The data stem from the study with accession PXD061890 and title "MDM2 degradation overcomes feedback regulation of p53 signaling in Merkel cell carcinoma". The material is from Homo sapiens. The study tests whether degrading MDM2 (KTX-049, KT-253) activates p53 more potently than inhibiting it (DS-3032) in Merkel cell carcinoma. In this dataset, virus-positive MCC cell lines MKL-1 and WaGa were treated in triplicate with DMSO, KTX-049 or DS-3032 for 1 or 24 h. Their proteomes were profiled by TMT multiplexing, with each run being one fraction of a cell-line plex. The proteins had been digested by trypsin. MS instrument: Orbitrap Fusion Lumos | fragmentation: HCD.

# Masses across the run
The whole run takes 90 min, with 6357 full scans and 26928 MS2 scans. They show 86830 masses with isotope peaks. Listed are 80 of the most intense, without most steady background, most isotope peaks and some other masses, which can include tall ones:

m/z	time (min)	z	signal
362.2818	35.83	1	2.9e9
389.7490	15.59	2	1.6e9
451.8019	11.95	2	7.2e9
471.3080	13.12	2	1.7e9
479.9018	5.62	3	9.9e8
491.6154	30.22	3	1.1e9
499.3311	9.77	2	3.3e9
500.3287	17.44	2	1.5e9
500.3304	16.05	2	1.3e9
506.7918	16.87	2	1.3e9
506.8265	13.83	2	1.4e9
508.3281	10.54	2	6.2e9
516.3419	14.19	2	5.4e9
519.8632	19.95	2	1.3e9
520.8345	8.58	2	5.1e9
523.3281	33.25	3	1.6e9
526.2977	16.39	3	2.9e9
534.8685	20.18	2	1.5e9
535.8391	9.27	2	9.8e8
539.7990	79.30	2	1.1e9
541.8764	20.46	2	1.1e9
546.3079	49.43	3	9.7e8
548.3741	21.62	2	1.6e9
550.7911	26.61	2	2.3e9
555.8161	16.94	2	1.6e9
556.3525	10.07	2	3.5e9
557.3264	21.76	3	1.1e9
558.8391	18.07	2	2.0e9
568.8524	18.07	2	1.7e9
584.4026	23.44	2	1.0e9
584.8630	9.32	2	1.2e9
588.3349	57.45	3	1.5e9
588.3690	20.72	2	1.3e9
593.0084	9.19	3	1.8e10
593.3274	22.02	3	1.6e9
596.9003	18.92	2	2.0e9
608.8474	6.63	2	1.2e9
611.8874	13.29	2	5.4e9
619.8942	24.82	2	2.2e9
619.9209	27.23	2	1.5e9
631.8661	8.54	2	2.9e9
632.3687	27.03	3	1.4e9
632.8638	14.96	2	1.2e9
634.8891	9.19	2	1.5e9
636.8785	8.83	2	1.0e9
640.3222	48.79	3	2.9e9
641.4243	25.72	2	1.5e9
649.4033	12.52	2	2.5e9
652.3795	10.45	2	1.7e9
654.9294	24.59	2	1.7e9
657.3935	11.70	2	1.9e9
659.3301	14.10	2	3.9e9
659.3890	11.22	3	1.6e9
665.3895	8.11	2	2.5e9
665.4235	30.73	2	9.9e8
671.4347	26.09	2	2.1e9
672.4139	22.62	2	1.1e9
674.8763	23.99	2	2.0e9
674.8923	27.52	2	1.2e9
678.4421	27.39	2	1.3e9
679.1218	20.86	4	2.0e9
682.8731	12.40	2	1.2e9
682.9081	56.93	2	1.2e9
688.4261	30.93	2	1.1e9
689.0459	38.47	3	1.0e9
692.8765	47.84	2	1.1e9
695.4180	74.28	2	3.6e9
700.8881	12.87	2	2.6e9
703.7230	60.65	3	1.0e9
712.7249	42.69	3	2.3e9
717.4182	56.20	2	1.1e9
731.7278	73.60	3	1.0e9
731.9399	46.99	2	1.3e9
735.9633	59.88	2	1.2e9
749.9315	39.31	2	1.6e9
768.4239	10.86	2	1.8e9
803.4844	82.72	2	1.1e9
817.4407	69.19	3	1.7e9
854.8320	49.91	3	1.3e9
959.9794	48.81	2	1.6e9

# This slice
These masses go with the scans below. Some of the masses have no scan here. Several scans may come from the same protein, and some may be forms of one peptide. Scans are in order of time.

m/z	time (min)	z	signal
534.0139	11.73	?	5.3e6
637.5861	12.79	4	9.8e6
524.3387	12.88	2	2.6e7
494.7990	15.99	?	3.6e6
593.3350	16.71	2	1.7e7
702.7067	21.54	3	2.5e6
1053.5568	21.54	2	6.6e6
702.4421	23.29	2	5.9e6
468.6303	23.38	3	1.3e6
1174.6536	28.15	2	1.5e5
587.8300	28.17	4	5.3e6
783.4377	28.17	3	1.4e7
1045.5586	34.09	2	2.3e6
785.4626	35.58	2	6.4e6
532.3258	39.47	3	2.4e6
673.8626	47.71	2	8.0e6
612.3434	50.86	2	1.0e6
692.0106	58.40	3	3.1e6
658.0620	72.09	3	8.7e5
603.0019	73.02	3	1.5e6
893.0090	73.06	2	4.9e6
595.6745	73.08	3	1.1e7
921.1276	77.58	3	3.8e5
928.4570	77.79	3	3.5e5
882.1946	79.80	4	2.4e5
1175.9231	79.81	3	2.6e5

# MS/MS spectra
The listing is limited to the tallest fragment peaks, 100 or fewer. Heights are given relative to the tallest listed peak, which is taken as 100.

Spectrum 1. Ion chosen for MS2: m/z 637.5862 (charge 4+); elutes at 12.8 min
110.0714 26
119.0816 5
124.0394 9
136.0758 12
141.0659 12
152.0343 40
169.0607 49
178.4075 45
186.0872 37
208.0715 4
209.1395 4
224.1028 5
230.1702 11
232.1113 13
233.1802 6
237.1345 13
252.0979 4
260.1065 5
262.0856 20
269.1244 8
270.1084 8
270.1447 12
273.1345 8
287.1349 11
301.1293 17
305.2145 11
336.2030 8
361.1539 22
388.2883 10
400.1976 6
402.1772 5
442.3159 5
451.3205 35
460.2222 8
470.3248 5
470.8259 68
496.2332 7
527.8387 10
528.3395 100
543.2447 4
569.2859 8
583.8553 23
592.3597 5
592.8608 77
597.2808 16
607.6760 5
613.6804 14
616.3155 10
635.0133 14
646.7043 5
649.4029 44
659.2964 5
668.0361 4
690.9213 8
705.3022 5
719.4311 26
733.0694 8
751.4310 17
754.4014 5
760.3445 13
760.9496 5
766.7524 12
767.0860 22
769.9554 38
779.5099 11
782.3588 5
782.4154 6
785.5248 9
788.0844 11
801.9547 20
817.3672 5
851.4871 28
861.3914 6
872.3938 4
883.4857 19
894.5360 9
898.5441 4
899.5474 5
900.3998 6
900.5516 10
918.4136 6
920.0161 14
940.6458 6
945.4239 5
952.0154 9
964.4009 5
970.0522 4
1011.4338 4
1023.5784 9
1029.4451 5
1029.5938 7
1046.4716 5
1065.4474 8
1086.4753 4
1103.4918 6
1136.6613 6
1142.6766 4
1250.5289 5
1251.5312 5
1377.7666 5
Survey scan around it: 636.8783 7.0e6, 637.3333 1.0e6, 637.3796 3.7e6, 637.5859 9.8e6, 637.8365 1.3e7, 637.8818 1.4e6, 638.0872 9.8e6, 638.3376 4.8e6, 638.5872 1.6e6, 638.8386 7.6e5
Putative peptide: GQTC(+57.02)VVHYTGM(+15.99)LEDGK(+304.21)K(+304.21) [secure, 99%]
Source protein: Peptidyl-prolyl cis-trans isomerase FKBP1A (FKBP1A, P62942)
Fragment ions: Imm-H 110.0714 | Imm-Y 136.0758 | b2-17 169.0607 | b2 186.0872 | VH-28 internal 209.1395 | C(+57.02)V-28 internal 232.1113 | VH internal 237.1345 | C(+57.02)V internal 260.1065 | TC(+57.02) internal 262.0856 | b3-18 269.1244 | b3-17 270.1084 | HY-28 internal 273.1345 | b3 287.1349 | HY internal 301.1293 | tag ion 305.2145 | VVH internal 336.2030 | TC(+57.02)V internal 361.1539 | VHY internal 400.1976 | HYT internal 402.1772 | y2^2 442.3159 | y1 451.3205 | TC(+57.02)VV internal 460.2222 | y3^2 470.8259 | C(+57.02)VVH internal 496.2332 | y4^2 528.3395 | b10-18^2 543.2447 | y5-18^2 583.8553 | y5^2 592.8608 | y11^3 635.0133 | y6^2 649.4029 | y12^3 668.0361 | y8-64^2 719.4311 | y8^2 751.4310 | y14^3 754.4014 | y9-64^2 769.9554 | b7 782.3588 | y15^3 788.0844 | y9^2 801.9547 | y10-64^2 851.4871 | y10^2 883.4857 | y11-64^2 920.0161 | y3 940.6458 | b8 945.4239 | y11^2 952.0154 | b9-17 1029.4451 | b9 1046.4716 | b10-17 1086.4753 | b10 1103.4918 | b11 1250.5289 | b11 isotope 1251.5312

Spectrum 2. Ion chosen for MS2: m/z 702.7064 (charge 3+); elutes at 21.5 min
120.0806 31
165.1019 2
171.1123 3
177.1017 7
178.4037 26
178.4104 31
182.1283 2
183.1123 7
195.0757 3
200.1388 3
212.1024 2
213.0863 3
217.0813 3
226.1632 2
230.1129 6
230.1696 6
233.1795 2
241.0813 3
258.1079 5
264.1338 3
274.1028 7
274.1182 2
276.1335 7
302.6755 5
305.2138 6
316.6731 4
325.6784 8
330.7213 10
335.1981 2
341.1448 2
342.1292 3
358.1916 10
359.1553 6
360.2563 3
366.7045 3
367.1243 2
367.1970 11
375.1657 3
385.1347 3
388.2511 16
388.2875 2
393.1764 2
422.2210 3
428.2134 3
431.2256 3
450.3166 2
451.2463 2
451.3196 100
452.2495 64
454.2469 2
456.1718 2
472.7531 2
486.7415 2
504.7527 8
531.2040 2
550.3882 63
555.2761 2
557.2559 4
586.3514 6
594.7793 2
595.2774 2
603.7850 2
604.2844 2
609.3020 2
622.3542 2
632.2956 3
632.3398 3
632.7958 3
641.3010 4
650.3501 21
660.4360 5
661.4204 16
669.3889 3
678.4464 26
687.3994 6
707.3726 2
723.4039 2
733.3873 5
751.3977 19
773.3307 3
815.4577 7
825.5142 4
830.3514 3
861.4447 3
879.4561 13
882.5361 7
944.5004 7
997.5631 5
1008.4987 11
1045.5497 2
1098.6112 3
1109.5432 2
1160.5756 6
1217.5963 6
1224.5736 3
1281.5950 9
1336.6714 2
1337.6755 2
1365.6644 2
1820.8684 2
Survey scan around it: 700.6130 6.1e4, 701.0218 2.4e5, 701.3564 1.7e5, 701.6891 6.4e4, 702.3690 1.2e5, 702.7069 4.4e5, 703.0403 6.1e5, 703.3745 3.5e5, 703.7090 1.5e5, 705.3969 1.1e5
Putative peptide: (+304.21)-M(+15.99)PTTQETDGFQVK(+304.21) [secure, 99%]
Source protein: SWI/SNF-related matrix-associated actin-dependent regulator of chromatin subfamily D member 2 (SMARCD2, Q92925)
Fragment ions: Imm-F 120.0806 | TQ-18 internal 212.1024 | TD internal 217.0813 | y1^2 226.1632 | TQ internal 230.1129 | QE internal 258.1079 | TDG internal 274.1028 | FQ internal 276.1335 | tag ion 305.2138 | TQE-18 internal 341.1448 | TQE internal 359.1553 | PTTQ internal 428.2134 | y1 451.3196 | b1 452.2495 | y2 550.3882 | PTTQE internal 557.2559 | b3-64 586.3514 | a3 622.3542 | b3-18 632.3398 | b3 650.3501 | y3-18 660.4360 | y3-17 661.4204 | y3 678.4464 | b4-64 687.3994 | a4 723.4039 | b4-18 733.3873 | b4 751.3977 | b5-64 815.4577 | y4 825.5142 | b5-18 861.4447 | b5 879.4561 | y5 882.5361 | b6-64 944.5004 | y6 997.5631 | b6 1008.4987 | b7-64 1045.5497 | y7 1098.6112 | b7 1109.5432 | b8-64 1160.5756 | b9-64 1217.5963 | b8 1224.5736 | b9 1281.5950

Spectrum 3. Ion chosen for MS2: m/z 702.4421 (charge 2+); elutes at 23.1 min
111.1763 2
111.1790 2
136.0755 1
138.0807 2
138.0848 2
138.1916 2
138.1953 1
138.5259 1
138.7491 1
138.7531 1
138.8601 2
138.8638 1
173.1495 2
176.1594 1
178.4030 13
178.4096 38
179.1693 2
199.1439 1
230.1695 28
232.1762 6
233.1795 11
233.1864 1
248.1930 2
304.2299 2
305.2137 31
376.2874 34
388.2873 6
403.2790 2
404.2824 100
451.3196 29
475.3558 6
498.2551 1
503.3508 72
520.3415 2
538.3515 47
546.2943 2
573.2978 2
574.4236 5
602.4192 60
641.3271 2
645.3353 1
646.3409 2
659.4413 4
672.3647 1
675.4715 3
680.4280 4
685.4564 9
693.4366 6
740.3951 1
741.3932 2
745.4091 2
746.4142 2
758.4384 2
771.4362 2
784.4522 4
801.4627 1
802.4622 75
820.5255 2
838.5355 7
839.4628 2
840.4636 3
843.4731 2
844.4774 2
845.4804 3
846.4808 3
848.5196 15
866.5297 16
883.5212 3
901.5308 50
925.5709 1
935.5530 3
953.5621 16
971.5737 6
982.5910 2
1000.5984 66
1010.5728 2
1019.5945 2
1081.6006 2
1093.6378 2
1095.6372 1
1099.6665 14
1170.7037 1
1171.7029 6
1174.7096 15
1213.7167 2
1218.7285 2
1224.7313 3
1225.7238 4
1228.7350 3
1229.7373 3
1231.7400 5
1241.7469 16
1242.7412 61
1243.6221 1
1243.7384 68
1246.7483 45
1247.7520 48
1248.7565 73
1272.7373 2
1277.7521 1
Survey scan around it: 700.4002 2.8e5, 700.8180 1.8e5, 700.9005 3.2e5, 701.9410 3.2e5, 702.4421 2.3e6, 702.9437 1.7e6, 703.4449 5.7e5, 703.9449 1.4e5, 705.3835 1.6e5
Putative peptide: (+304.21)-VVVTYSK(+304.21) [probable, 95%]
Source protein: Cation-independent mannose-6-phosphate receptor (IGF2R, P11717)
Fragment ions: Imm-Y 136.0755 | VV internal 199.1439 | tag ion 305.2137 | a1 376.2874 | b1 404.2824 | y1 451.3196 | a2 475.3558 | b2 503.3508 | y2-18 520.3415 | y2 538.3515 | a3 574.4236 | b3 602.4192 | b4-18 685.4564 | precursor-18^2 693.4366 | y4-18 784.4522 | y4 802.4622 | a5 838.5355 | b5-18 848.5196 | b5 866.5297 | y5-18 883.5212 | y5 901.5308 | a6 925.5709 | b6-18 935.5530 | b6 953.5621 | y6-18 982.5910 | y6 1000.5984

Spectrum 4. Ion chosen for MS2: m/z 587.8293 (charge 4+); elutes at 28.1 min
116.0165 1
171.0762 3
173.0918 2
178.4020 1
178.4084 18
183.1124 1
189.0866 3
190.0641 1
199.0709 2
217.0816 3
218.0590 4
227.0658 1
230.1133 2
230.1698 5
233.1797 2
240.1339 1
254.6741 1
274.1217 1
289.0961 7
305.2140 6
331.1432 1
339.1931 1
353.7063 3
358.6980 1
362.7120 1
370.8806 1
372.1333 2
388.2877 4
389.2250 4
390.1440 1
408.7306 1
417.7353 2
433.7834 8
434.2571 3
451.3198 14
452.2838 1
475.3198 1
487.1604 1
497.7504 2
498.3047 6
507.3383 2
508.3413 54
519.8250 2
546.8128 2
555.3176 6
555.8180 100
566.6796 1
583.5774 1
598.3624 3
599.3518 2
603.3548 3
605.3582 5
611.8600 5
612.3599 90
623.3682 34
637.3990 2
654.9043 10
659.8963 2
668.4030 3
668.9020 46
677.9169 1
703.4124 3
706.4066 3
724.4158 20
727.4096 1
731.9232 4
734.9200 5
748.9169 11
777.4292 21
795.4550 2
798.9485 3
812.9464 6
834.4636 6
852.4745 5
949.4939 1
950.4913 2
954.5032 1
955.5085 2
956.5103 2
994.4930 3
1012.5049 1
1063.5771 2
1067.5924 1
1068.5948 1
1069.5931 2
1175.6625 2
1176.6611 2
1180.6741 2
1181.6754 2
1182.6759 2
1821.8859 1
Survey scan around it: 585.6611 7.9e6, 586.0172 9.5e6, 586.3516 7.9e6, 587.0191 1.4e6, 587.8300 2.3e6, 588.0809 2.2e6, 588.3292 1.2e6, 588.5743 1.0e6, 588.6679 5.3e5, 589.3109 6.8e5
Putative peptide: (+304.21)-EK(+304.21)EDLLC(+57.02)GATDGK(+304.21) [secure, 99%]
Source protein: Cation-independent mannose-6-phosphate receptor (IGF2R, P11717)
Fragment ions: AT internal 173.0918 | TD-28 internal 189.0866 | C(+57.02)G-28 internal 190.0641 | TD-18 internal 199.0709 | TD internal 217.0816 | C(+57.02)G internal 218.0590 | GAT internal 230.1133 | y2^2 254.6741 | LC(+57.02) internal 274.1217 | C(+57.02)GA internal 289.0961 | tag ion 305.2140 | LC(+57.02)G internal 331.1432 | y4-18^2 353.7063 | y4^2 362.7120 | y5-18^2 389.2250 | C(+57.02)GAT internal 390.1440 | y6-18^2 417.7353 | b2^2 433.7834 | b1 434.2571 | y1 451.3198 | y7-18^2 497.7504 | b3^2 498.3047 | y2 508.3413 | b4-18^2 546.8128 | b4^2 555.8180 | precursor-17^4 583.5774 | b5-18^2 603.3548 | y3-18 605.3582 | b5^2 612.3599 | y3 623.3682 | b6-18^2 659.8963 | b6^2 668.9020 | y4-18 706.4066 | y4 724.4158 | b7^2 748.9169 | b8^2 777.4292 | y5 795.4550 | b9^2 812.9464 | y6-18 834.4636 | y6 852.4745 | b12^2 949.4939 | y7-18 994.4930 | y7 1012.5049

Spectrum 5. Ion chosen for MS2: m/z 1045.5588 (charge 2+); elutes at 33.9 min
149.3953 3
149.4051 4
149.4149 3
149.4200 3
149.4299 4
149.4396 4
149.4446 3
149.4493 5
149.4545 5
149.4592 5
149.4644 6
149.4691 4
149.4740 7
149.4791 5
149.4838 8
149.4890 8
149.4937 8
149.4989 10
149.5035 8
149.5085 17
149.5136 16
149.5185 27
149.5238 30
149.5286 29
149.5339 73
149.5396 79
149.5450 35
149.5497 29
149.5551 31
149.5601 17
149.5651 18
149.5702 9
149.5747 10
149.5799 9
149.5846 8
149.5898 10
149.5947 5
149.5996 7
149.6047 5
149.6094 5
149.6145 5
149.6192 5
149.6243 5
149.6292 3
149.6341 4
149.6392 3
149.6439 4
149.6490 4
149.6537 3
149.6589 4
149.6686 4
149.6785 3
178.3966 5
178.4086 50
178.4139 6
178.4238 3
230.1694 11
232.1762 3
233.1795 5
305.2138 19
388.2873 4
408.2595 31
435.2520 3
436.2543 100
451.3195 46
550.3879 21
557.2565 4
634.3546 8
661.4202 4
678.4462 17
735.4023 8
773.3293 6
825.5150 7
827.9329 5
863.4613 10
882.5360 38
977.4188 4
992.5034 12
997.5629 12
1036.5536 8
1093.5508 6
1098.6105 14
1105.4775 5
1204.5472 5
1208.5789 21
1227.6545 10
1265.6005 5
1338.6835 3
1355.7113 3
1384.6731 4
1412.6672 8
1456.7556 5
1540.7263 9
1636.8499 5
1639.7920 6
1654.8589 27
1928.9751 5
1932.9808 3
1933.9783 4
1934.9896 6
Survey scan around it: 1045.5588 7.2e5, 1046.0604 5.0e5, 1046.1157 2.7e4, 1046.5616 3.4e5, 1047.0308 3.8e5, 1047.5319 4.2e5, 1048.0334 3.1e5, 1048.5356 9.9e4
Compared with scan 2, this peptide measures about 15.99 Da lighter. Recurring here: scan 2's y1, y2, y3, y4, y5, y6 and y7. Shifted by that mass: scan 2's b1 to 436.2543, b3 to 634.3546, b4 to 735.4023, b5 to 863.4613, b6 to 992.5034.
Putative peptide: (+304.21)-MPTTQETDGFQVK(+304.21) [secure, 99%]
Source protein: SWI/SNF-related matrix-associated actin-dependent regulator of chromatin subfamily D member 2 (SMARCD2, Q92925)
Fragment ions: tag ion 305.2138 | a1 408.2595 | b1 436.2543 | y1 451.3195 | y2 550.3879 | PTTQE internal 557.2565 | b3 634.3546 | y3-17 661.4202 | y3 678.4462 | b4 735.4023 | y4 825.5150 | y12^2 827.9329 | b5 863.4613 | y5 882.5360 | b6 992.5034 | y6 997.5629 | precursor-18^2 1036.5536 | b7 1093.5508 | y7 1098.6105 | b8 1208.5789 | y8 1227.6545 | b9 1265.6005 | y9-17 1338.6835 | y9 1355.7113 | a10 1384.6731 | b10 1412.6672 | y10 1456.7556 | b11 1540.7263 | y12-18 1636.8499 | b12 1639.7920 | y12 1654.8589

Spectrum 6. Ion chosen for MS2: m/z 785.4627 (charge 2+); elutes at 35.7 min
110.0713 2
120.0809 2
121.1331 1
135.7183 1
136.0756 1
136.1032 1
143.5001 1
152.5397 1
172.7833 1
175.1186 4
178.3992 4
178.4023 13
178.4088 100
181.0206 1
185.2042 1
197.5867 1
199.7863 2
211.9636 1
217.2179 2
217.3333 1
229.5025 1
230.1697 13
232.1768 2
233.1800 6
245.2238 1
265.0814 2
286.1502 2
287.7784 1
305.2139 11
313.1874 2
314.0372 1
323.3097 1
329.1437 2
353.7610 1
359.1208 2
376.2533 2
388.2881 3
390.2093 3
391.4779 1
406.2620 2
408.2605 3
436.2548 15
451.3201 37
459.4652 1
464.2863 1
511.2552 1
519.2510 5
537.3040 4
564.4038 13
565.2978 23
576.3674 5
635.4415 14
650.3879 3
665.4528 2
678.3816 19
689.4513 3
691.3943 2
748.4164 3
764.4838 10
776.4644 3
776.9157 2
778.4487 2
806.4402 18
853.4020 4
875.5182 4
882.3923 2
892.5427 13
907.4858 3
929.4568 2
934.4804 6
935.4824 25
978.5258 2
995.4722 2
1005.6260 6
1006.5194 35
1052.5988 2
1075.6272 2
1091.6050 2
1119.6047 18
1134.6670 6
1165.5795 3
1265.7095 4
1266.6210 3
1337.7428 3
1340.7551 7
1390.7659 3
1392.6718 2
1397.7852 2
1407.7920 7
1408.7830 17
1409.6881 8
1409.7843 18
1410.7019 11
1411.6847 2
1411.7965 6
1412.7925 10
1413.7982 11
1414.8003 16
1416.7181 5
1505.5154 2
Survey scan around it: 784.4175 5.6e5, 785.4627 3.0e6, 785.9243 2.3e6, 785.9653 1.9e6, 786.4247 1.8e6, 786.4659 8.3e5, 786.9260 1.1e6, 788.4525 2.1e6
Putative peptide: (+304.21)-MEIQEAIK(+304.21) [secure, 99%]
Source protein: SWI/SNF-related matrix-associated actin-dependent regulator of chromatin subfamily D member 2 (SMARCD2, Q92925)
Fragment ions: tag ion 305.2139 | QEA internal 329.1437 | a1 408.2605 | b1 436.2548 | y1 451.3201 | a2 537.3040 | y2 564.4038 | b2 565.2978 | y3 635.4415 | a3 650.3879 | b3 678.3816 | y4 764.4838 | precursor-18^2 776.4644 | a4 778.4487 | b4 806.4402 | y5-17 875.5182 | y5 892.5427 | a5 907.4858 | b5 935.4824 | a6 978.5258 | y6 1005.6260 | b6 1006.5194 | a7 1091.6050 | b7 1119.6047 | y7 1134.6670
Probably mixed in: (+304.21)-TGLLSFEESQR, 2+, precursor 785.92. Ions: y1 175.1186 | y3 390.2093 | y4 519.2510 | b3 576.3674 | b4 689.4513 | y7 882.3923 | b7 1052.5988 | y10 1165.5795

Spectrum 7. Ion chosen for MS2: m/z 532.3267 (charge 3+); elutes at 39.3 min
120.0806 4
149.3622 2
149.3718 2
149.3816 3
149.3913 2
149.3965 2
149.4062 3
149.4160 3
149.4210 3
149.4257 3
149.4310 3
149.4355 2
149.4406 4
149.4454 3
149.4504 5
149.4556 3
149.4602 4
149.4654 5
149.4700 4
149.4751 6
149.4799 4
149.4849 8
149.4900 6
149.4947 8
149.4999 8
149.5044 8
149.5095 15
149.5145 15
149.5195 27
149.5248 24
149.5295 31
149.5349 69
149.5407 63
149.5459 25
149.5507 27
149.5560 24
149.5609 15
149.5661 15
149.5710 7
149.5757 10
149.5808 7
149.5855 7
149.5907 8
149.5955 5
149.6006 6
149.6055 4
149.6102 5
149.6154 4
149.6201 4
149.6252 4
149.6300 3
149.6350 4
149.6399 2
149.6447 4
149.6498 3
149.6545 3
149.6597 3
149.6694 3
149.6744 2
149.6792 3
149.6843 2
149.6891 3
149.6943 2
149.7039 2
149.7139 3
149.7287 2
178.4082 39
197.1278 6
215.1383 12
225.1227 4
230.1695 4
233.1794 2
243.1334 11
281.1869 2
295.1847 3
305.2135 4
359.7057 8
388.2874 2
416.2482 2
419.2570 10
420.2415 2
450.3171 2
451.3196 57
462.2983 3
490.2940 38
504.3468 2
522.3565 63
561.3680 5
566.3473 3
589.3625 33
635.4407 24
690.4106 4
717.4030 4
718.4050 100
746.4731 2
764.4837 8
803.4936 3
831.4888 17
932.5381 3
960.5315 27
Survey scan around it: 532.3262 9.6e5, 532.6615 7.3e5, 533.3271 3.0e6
Putative peptide: (+304.21)-NAVELELAK(+304.21) [secure, 99%]
Source protein: BICD family-like cargo adapter 1 (BICDL1, Q6ZP65)
Fragment ions: tag ion 305.2135 | b1 419.2570 | y1 451.3196 | a2 462.2983 | b2 490.2940 | y2-18 504.3468 | y2 522.3565 | a3 561.3680 | b3 589.3625 | y3 635.4407 | a4 690.4106 | b4 718.4050 | y4-18 746.4731 | y4 764.4837 | a5 803.4936 | b5 831.4888 | a6 932.5381 | b6 960.5315

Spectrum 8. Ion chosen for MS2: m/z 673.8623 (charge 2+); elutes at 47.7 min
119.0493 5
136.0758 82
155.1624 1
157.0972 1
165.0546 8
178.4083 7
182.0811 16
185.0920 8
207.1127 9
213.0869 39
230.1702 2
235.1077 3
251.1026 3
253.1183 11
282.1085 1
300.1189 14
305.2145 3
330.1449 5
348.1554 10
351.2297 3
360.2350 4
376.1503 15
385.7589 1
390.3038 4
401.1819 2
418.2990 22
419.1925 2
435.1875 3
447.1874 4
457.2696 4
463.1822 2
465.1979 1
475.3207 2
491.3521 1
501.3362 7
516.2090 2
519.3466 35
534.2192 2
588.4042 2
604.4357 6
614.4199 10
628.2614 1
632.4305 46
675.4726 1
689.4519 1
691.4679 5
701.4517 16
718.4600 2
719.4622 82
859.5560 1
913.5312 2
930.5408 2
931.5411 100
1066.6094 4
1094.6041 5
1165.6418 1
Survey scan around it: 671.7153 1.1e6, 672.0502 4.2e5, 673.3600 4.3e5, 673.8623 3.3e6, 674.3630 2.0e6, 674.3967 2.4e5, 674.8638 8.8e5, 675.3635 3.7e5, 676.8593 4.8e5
Putative peptide: (+304.21)-LTISPDYAY [secure, 99%]
Source protein: Peptidyl-prolyl cis-trans isomerase FKBP1A (FKBP1A, P62942) (or a close relative)
Fragment ions: Imm-Y 136.0758 | SP-28 internal 157.0972 | y1 182.0811 | SP internal 185.0920 | PD internal 213.0869 | y2-18 235.1077 | y2 253.1183 | SPD-18 internal 282.1085 | SPD internal 300.1189 | tag ion 305.2145 | PDY internal 376.1503 | a1 390.3038 | b1 418.2990 | PDYA internal 447.1874 | SPDY internal 463.1822 | a2 491.3521 | b2-18 501.3362 | b2 519.3466 | a3 604.4357 | b3-18 614.4199 | y5 628.2614 | b3 632.4305 | a4 691.4679 | b4-18 701.4517 | b4 719.4622 | b6-18 913.5312 | b6 931.5411 | a7 1066.6094 | b7 1094.6041 | b8 1165.6418

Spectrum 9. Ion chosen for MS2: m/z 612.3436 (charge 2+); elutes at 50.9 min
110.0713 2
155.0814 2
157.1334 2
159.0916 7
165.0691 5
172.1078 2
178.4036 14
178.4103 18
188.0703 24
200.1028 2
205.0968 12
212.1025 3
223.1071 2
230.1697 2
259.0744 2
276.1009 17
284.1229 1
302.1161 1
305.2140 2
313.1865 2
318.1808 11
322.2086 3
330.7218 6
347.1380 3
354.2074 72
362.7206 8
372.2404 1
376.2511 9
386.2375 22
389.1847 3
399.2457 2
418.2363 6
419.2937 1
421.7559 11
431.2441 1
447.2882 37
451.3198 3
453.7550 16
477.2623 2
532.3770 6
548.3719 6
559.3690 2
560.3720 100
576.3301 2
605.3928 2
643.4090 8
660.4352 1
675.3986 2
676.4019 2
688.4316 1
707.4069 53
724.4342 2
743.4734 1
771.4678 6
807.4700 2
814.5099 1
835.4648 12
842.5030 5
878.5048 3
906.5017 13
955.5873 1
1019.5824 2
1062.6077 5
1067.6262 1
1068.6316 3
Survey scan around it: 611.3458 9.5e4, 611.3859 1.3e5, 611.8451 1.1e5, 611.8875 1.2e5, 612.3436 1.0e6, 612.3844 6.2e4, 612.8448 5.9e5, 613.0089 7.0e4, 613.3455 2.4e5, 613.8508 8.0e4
Putative peptide: (+304.21)-AAIM(+15.99)QALW [secure, 99%]
Source protein: SWI/SNF-related matrix-associated actin-dependent regulator of chromatin subfamily D member 2 (SMARCD2, Q92925)
Fragment ions: Imm-W 159.0916 | QA-28 internal 172.1078 | QA internal 200.1028 | y1 205.0968 | M(+15.99)Q internal 276.1009 | tag ion 305.2140 | QAL internal 313.1865 | y2 318.1808 | M(+15.99)QA internal 347.1380 | b1 376.2511 | IM(+15.99)Q internal 389.1847 | a2 419.2937 | b2 447.2882 | a3 532.3770 | b3 560.3720 | b4-64 643.4090 | b4 707.4069 | b5-64 771.4678 | a5 807.4700 | b5 835.4648 | b6-64 842.5030 | a6 878.5048 | b6 906.5017 | b7-64 955.5873 | b7 1019.5824

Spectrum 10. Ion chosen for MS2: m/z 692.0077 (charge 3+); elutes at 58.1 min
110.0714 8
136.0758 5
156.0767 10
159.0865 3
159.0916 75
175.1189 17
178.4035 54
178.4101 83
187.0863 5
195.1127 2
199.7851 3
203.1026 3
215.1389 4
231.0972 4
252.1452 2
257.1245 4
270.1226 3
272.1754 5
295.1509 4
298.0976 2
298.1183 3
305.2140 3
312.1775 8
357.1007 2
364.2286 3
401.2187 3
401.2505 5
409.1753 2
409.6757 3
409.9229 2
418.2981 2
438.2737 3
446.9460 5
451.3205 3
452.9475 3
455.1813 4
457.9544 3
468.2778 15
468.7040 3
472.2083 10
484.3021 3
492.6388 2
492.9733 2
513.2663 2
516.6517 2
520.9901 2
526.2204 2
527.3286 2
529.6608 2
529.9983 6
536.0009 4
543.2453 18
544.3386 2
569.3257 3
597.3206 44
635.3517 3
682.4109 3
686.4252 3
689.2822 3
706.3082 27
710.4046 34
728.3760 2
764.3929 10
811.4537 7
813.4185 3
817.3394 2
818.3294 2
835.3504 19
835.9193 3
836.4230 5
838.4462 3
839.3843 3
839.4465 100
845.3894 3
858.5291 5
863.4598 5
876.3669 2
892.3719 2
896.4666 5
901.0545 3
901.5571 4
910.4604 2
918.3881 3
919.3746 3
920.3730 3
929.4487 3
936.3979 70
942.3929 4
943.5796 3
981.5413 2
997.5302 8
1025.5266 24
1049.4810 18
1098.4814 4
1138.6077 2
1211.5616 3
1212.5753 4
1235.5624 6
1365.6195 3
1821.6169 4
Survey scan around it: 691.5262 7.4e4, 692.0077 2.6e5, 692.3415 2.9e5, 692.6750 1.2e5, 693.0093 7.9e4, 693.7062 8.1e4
Putative peptide: (+304.21)-YEIEWITEYAC(+57.02)HR [secure, 99%]
Source protein: Cation-independent mannose-6-phosphate receptor (IGF2R, P11717)
Fragment ions: Imm-H 110.0714 | Imm-Y 136.0758 | Imm-W 159.0916 | y1 175.1189 | TE-28 internal 203.1026 | IT internal 215.1389 | TE internal 231.0972 | y2-17 295.1509 | C(+57.02)H internal 298.0976 | tag ion 305.2140 | y2 312.1775 | WIT internal 401.2187 | y6-18^2 409.1753 | y3-17 455.1813 | b1 468.2778 | y7^2 468.7040 | y3 472.2083 | y4-17 526.2204 | y4 543.2453 | a2 569.3257 | b2 597.3206 | a3 682.4109 | y5-17 689.2822 | y5 706.3082 | b3 710.4046 | a4 811.4537 | y6-18 817.3394 | y6-17 818.3294 | y6 835.3504 | b4 839.4465 | y7-18 918.3881 | y7-17 919.3746 | y7-17 isotope 920.3730 | y7 936.3979 | a5 997.5302 | b5 1025.5266 | y8 1049.4810 | b6 1138.6077 | y9 1235.5624

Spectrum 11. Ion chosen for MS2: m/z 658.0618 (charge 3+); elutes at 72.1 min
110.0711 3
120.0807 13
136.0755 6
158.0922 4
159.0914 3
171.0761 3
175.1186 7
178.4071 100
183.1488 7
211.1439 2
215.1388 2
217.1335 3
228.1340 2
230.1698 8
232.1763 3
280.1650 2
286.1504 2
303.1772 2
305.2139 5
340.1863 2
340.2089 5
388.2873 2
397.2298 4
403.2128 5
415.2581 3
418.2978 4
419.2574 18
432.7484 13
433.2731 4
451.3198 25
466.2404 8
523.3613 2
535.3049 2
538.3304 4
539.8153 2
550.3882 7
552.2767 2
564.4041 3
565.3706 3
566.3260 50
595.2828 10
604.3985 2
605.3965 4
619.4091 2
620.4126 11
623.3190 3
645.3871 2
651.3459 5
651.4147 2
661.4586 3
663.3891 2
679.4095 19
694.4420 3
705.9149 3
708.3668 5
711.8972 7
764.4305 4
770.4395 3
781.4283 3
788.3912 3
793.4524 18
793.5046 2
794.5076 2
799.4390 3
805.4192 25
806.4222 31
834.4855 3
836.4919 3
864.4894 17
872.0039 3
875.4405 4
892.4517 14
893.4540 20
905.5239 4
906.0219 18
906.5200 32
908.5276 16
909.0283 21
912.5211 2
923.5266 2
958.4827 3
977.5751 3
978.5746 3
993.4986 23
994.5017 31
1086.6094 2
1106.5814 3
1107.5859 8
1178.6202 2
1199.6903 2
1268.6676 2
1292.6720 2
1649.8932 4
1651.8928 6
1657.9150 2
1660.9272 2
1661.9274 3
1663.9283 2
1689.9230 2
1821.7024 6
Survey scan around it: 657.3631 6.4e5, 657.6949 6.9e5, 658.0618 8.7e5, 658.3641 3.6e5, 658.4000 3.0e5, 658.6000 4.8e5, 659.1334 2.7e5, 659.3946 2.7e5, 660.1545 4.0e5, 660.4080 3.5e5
Putative peptide: no reliable match

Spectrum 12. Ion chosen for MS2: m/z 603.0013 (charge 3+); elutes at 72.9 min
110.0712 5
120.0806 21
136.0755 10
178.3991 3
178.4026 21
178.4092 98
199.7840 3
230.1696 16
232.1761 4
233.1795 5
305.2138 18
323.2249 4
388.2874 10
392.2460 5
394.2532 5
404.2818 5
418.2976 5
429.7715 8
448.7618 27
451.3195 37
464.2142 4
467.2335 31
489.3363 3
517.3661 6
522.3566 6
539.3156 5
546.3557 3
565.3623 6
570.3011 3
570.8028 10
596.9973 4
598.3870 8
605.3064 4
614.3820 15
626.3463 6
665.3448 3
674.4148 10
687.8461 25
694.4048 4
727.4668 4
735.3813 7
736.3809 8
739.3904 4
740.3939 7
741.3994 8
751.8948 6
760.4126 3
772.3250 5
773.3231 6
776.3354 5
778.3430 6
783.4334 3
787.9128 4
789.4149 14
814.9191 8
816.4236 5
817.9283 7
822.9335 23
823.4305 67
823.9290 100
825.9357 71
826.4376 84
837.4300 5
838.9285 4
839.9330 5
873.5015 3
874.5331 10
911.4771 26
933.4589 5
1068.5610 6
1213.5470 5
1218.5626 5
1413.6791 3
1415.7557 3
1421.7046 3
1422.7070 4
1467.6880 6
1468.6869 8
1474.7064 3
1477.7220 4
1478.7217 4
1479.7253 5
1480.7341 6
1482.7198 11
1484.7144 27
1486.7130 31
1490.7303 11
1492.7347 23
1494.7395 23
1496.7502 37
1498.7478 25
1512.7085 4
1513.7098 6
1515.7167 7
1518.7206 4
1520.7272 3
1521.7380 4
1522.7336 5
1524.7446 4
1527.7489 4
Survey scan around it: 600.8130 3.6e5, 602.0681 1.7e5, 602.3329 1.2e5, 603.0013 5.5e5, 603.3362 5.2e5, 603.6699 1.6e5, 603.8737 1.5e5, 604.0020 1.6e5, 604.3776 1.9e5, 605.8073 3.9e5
Putative peptide: (+304.21)-SFSLGDIYFK(+304.21) with a sodium ion in place of a proton (+21.982 Da); the site is not settled [uncertain, 40%]
Source protein: Cation-independent mannose-6-phosphate receptor (IGF2R, P11717), if the peptide is right
Fragment ions: Imm-F 120.0806 | Imm-Y 136.0755 | tag ion 305.2138 | b1 392.2460 | y1 451.3195 | b2 539.3156 | precursor-18^3 596.9973 | y2 598.3870 | b3 626.3463 | y4 874.5331 | b6 933.4589 | y6 1068.5610 | y9 1415.7557

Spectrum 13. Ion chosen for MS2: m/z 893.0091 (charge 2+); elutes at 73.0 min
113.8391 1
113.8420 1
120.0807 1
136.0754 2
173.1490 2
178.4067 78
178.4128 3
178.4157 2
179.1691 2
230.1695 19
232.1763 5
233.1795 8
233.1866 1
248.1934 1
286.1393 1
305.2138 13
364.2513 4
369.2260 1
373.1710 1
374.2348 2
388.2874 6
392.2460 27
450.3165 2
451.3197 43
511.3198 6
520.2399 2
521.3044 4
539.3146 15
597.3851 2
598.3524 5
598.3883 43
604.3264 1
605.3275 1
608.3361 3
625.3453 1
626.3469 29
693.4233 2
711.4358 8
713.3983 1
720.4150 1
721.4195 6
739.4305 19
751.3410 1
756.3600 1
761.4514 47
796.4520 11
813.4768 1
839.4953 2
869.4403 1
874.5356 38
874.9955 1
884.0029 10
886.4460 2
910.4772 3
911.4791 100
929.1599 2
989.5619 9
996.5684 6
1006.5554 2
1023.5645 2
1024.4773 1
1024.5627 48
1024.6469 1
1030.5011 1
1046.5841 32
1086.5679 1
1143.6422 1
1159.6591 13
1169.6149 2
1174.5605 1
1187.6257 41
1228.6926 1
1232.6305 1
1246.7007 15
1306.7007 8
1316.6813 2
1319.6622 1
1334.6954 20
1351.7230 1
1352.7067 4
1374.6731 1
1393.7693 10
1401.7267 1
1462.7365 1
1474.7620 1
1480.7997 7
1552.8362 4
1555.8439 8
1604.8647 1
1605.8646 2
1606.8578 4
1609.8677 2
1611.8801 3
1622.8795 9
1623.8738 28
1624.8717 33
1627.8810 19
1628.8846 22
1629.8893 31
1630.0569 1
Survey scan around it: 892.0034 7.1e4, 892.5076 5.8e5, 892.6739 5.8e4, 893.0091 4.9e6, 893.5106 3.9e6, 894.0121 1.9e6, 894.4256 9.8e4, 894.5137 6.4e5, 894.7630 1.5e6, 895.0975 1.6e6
Putative peptide: (+304.21)-SFSLGDIYFK(+304.21) [secure, 99%]
Source protein: Cation-independent mannose-6-phosphate receptor (IGF2R, P11717)
Fragment ions: Imm-F 120.0807 | Imm-Y 136.0754 | LGD internal 286.1393 | tag ion 305.2138 | a1 364.2513 | SLGD internal 373.1710 | b1 392.2460 | y1 451.3197 | a2 511.3198 | b2-18 521.3044 | b2 539.3146 | a3 598.3524 | y2 598.3883 | b3-18 608.3361 | b3 626.3469 | a4 711.4358 | b4-18 721.4195 | b4 739.4305 | y3 761.4514 | b5 796.4520 | y4 874.5356 | precursor-18^2 884.0029 | b6 911.4791 | y5 989.5619 | a7 996.5684 | b7-18 1006.5554 | b7 1024.5627 | y6 1046.5841 | y7 1159.6591 | b8-18 1169.6149 | b8 1187.6257 | y8-18 1228.6926 | y8 1246.7007 | a9 1306.7007 | b9-18 1316.6813 | b9 1334.6954 | y9 1393.7693

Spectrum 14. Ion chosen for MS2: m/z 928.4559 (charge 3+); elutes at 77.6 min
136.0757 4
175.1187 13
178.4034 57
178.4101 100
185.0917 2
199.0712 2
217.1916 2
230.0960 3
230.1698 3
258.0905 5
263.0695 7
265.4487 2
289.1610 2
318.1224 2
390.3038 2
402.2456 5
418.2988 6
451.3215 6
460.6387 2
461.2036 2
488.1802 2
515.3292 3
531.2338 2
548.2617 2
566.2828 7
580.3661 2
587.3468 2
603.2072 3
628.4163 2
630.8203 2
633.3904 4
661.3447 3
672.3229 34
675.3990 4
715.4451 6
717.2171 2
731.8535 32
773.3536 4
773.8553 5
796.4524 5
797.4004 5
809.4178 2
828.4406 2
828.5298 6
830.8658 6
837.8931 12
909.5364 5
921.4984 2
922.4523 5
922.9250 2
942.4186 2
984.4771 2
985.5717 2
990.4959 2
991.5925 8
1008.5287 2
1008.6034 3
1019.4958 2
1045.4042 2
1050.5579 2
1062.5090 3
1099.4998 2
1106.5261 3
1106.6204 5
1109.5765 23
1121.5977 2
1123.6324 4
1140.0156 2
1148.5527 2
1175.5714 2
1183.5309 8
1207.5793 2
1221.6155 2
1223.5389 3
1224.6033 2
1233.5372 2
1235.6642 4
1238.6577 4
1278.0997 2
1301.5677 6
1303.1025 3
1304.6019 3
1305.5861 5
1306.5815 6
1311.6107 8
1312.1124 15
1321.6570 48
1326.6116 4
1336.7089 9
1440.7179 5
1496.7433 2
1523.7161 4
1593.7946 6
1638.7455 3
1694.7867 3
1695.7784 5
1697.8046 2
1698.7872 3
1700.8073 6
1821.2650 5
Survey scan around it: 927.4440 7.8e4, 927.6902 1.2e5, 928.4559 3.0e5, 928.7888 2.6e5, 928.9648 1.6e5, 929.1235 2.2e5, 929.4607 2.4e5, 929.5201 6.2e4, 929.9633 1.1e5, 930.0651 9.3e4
Putative peptide: (+304.21)-LSGAYLVDDSDPDTSLFINVC(+57.02)R, carrying a sodium ion in place of a proton (+21.982 Da) at an undetermined site [probable, 90%]
Source protein: Cation-independent mannose-6-phosphate receptor (IGF2R, P11717)
Fragment ions: Imm-Y 136.0757 | y1 175.1187 | y2-17 318.1224 | a1 390.3038 | b1 418.2988 | y4-17 531.2338 | y4 548.2617 | b4 633.3904 | y5 661.3447 | y13^2 773.3536 | y13^2 isotope 773.8553 | b5 796.4524 | y14^2 830.8658 | b6 909.5364 | y7 921.4984 | precursor-18^3 922.4523 | y8 1008.5287 | b7 1008.6034 | y9 1109.5765 | b8 1123.6324 | y20^2 1140.0156 | y21^2 1183.5309 | y10-17 1207.5793 | y10 1224.6033 | b9 1238.6577 | y11 1321.6570

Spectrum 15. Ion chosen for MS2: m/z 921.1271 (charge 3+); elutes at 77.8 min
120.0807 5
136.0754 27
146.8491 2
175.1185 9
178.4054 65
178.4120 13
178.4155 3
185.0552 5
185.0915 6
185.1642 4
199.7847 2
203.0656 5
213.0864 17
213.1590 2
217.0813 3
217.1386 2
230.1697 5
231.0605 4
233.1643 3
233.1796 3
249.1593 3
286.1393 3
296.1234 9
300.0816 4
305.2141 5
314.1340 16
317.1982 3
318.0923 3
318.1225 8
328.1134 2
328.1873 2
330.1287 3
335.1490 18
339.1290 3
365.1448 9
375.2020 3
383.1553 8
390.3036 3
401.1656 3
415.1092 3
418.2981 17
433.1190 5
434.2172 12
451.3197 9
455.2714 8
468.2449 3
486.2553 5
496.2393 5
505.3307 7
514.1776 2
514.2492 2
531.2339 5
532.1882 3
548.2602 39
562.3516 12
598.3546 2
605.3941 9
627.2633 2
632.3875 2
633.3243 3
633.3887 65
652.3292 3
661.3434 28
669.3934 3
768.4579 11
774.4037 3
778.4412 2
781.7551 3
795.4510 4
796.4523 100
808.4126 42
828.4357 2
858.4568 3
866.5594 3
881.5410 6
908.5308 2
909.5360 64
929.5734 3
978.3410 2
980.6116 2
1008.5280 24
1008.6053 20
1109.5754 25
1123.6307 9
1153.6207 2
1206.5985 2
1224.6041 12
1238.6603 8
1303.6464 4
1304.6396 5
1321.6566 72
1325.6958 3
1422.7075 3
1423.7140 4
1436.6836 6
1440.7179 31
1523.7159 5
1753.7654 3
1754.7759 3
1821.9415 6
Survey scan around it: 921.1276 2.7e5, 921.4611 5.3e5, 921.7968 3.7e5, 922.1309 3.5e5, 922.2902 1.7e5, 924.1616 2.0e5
Relative to scan 14, this peptide measures about 21.99 Da lighter. Shared peaks include that scan's b9, y1, y4, y5, y8, y9, y10 and y11.
Putative peptide: (+304.21)-LSGAYLVDDSDPDTSLFINVC(+57.02)R [secure, 99%]
Source protein: Cation-independent mannose-6-phosphate receptor (IGF2R, P11717)
Fragment ions: Imm-F 120.0807 | Imm-Y 136.0754 | y1 175.1185 | DS-18 internal 185.0552 | DP-28 internal 185.0915 | LV-28 internal 185.1642 | DS internal 203.0656 | DP internal 213.0864 | LV internal 213.1590 | DT internal 217.0813 | DD internal 231.0605 | PDT-18 internal 296.1234 | DDS-18 internal 300.0816 | tag ion 305.2141 | PDT internal 314.1340 | DDS internal 318.0923 | y2-17 318.1225 | DPD internal 328.1134 | LVD internal 328.1873 | VDD internal 330.1287 | y2 335.1490 | FIN internal 375.2020 | a1 390.3036 | PDTS internal 401.1656 | b1 418.2981 | DDSD internal 433.1190 | y3 434.2172 | b2 505.3307 | PDTSL internal 514.2492 | y4-17 531.2339 | y4 548.2602 | b3 562.3516 | a4 605.3941 | b4 633.3887 | y11-18^2 652.3292 | y5 661.3434 | a5 768.4579 | b5-18 778.4412 | b5 796.4523 | y6 808.4126 | a6 881.5410 | b6 909.5360 | a7 980.6116 | y8 1008.5280 | b7 1008.6053 | y9 1109.5754 | b8 1123.6307 | y10-18 1206.5985 | y10 1224.6041 | b9 1238.6603 | y11-18 1303.6464 | y11-17 1304.6396 | y11 1321.6566 | b10 1325.6958 | b11-18 1422.7075 | b11-18 isotope 1423.7140 | y12 1436.6836 | b11 1440.7179 | y13 1523.7159 | y15 1753.7654 | y15 isotope 1754.7759

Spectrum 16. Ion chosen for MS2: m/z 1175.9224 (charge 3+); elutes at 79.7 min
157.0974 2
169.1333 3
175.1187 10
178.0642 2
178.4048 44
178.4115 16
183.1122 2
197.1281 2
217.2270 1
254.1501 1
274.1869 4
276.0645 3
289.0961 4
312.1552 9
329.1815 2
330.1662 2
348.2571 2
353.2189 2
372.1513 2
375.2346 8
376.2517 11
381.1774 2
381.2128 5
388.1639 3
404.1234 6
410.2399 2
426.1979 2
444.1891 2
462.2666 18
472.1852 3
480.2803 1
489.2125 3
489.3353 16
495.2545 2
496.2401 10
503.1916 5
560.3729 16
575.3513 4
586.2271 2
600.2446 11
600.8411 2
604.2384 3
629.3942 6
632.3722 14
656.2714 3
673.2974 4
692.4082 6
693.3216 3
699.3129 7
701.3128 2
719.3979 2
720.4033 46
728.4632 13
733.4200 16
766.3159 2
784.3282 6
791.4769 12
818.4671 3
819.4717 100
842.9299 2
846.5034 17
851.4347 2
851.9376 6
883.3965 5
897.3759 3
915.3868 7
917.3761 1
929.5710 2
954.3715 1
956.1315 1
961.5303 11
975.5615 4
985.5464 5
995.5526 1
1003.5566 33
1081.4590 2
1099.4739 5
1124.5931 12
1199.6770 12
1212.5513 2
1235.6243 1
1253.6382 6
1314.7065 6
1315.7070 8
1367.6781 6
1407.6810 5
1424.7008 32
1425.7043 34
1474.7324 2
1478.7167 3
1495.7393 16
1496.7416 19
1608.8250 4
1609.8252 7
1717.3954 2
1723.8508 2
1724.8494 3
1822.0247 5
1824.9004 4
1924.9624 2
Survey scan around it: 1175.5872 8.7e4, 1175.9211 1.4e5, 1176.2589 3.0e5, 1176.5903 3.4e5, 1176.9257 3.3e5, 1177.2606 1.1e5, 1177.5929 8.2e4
Putative peptide: (+304.21)-ALAC(+57.02)VPSPVDC(+57.02)QVTDLAGNEYDLTGLSTVR [secure, 99%]
Source protein: Cation-independent mannose-6-phosphate receptor (IGF2R, P11717)
Fragment ions: VP-28 internal 169.1333 | y1 175.1187 | VP internal 197.1281 | y2 274.1869 | DC(+57.02) internal 276.0645 | C(+57.02)Q internal 289.0961 | PVD internal 312.1552 | QVT internal 329.1815 | TDL internal 330.1662 | a1 348.2571 | AGNE internal 372.1513 | y3 375.2346 | b1 376.2517 | VPSP internal 381.2128 | C(+57.02)QV internal 388.1639 | DC(+57.02)Q internal 404.1234 | C(+57.02)VPS internal 444.1891 | y4 462.2666 | PVDC(+57.02) internal 472.1852 | C(+57.02)QVT internal 489.2125 | b2 489.3353 | PSPVD internal 496.2401 | VDC(+57.02)Q internal 503.1916 | b3 560.3729 | y5 575.3513 | PVDC(+57.02)Q internal 600.2446 | y6 632.3722 | PSPVDC(+57.02) internal 656.2714 | a4 692.4082 | PVDC(+57.02)QV internal 699.3129 | b4 720.4033 | y7 733.4200 | a5 791.4769 | b5 819.4717 | y8 846.5034 | y9 961.5303 | a7 975.5615 | b7-18 985.5464 | b7 1003.5566 | y10 1124.5931 | b9 1199.6770 | y11-18 1235.6243 | y11 1253.6382 | b10 1314.7065 | b10 isotope 1315.7070 | y12 1367.6781 | y13-17 1407.6810 | y13 1424.7008 | y13 isotope 1425.7043 | b11 1474.7324 | y14-17 1478.7167 | y14 1495.7393 | y14 isotope 1496.7416 | y15 1608.8250 | y15 isotope 1609.8252 | y16 1723.8508 | y16 isotope 1724.8494 | y17 1824.9004

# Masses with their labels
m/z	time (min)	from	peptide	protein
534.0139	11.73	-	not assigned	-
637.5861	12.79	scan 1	GQTC(+57.02)VVHYTGM(+15.99)LEDGK(+304.21)K(+304.21)	FKBP1A
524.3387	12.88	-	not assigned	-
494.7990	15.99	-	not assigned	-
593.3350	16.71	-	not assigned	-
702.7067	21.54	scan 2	(+304.21)-M(+15.99)PTTQETDGFQVK(+304.21)	SMARCD2
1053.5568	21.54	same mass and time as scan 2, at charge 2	(+304.21)-M(+15.99)PTTQETDGFQVK(+304.21)	SMARCD2
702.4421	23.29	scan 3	(+304.21)-VVVTYSK(+304.21)	IGF2R
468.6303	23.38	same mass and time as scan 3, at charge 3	(+304.21)-VVVTYSK(+304.21)	IGF2R
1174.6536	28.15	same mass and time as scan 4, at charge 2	(+304.21)-EK(+304.21)EDLLC(+57.02)GATDGK(+304.21)	IGF2R
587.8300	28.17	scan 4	(+304.21)-EK(+304.21)EDLLC(+57.02)GATDGK(+304.21)	IGF2R
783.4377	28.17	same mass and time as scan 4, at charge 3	(+304.21)-EK(+304.21)EDLLC(+57.02)GATDGK(+304.21)	IGF2R
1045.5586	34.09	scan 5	(+304.21)-MPTTQETDGFQVK(+304.21)	SMARCD2
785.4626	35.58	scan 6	(+304.21)-MEIQEAIK(+304.21)	SMARCD2
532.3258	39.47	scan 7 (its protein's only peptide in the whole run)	(+304.21)-NAVELELAK(+304.21)	BICDL1 (rests on one peptide)
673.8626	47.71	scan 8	(+304.21)-LTISPDYAY	FKBP1A (or a close relative)
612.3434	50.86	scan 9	(+304.21)-AAIM(+15.99)QALW	SMARCD2
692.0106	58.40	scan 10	(+304.21)-YEIEWITEYAC(+57.02)HR	IGF2R
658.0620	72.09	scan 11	not assigned	-
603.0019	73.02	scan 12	(+304.21)-SFSLGDIYFK(+304.21) + a sodium ion in place of a proton (+21.982 Da) (site open) (only a guess)	IGF2R, if the peptide is right
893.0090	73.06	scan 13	(+304.21)-SFSLGDIYFK(+304.21)	IGF2R
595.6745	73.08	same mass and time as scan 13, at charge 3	(+304.21)-SFSLGDIYFK(+304.21)	IGF2R
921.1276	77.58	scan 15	(+304.21)-LSGAYLVDDSDPDTSLFINVC(+57.02)R	IGF2R
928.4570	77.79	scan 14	(+304.21)-LSGAYLVDDSDPDTSLFINVC(+57.02)R with a sodium ion in place of a proton (+21.982 Da); the site is not settled	IGF2R
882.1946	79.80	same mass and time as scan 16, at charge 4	(+304.21)-ALAC(+57.02)VPSPVDC(+57.02)QVTDLAGNEYDLTGLSTVR	IGF2R
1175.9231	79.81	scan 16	(+304.21)-ALAC(+57.02)VPSPVDC(+57.02)QVTDLAGNEYDLTGLSTVR	IGF2R

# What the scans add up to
- Scans 1 and 8: 2 peptides of Peptidyl-prolyl cis-trans isomerase FKBP1A (FKBP1A, P62942). These scans cover residues 20-36 and 75-83 of its 108 residues. 1 of the peptides could also come from a close relative.
- Scans 2, 5, 6 and 9: 3 peptides of SWI/SNF-related matrix-associated actin-dependent regulator of chromatin subfamily D member 2 (SMARCD2, Q92925). These scans cover residues 178-185, 277-289 and 329-336 of its 531 residues.
- Scans 3, 4, 10, 13, 14, 15 and 16: 6 peptides of Cation-independent mannose-6-phosphate receptor (IGF2R, P11717). These scans cover residues 192-213, 308-320, 469-481, 1074-1103, 2072-2078 and 2147-2156 of its 2491 residues. Scan 12 may belong here too.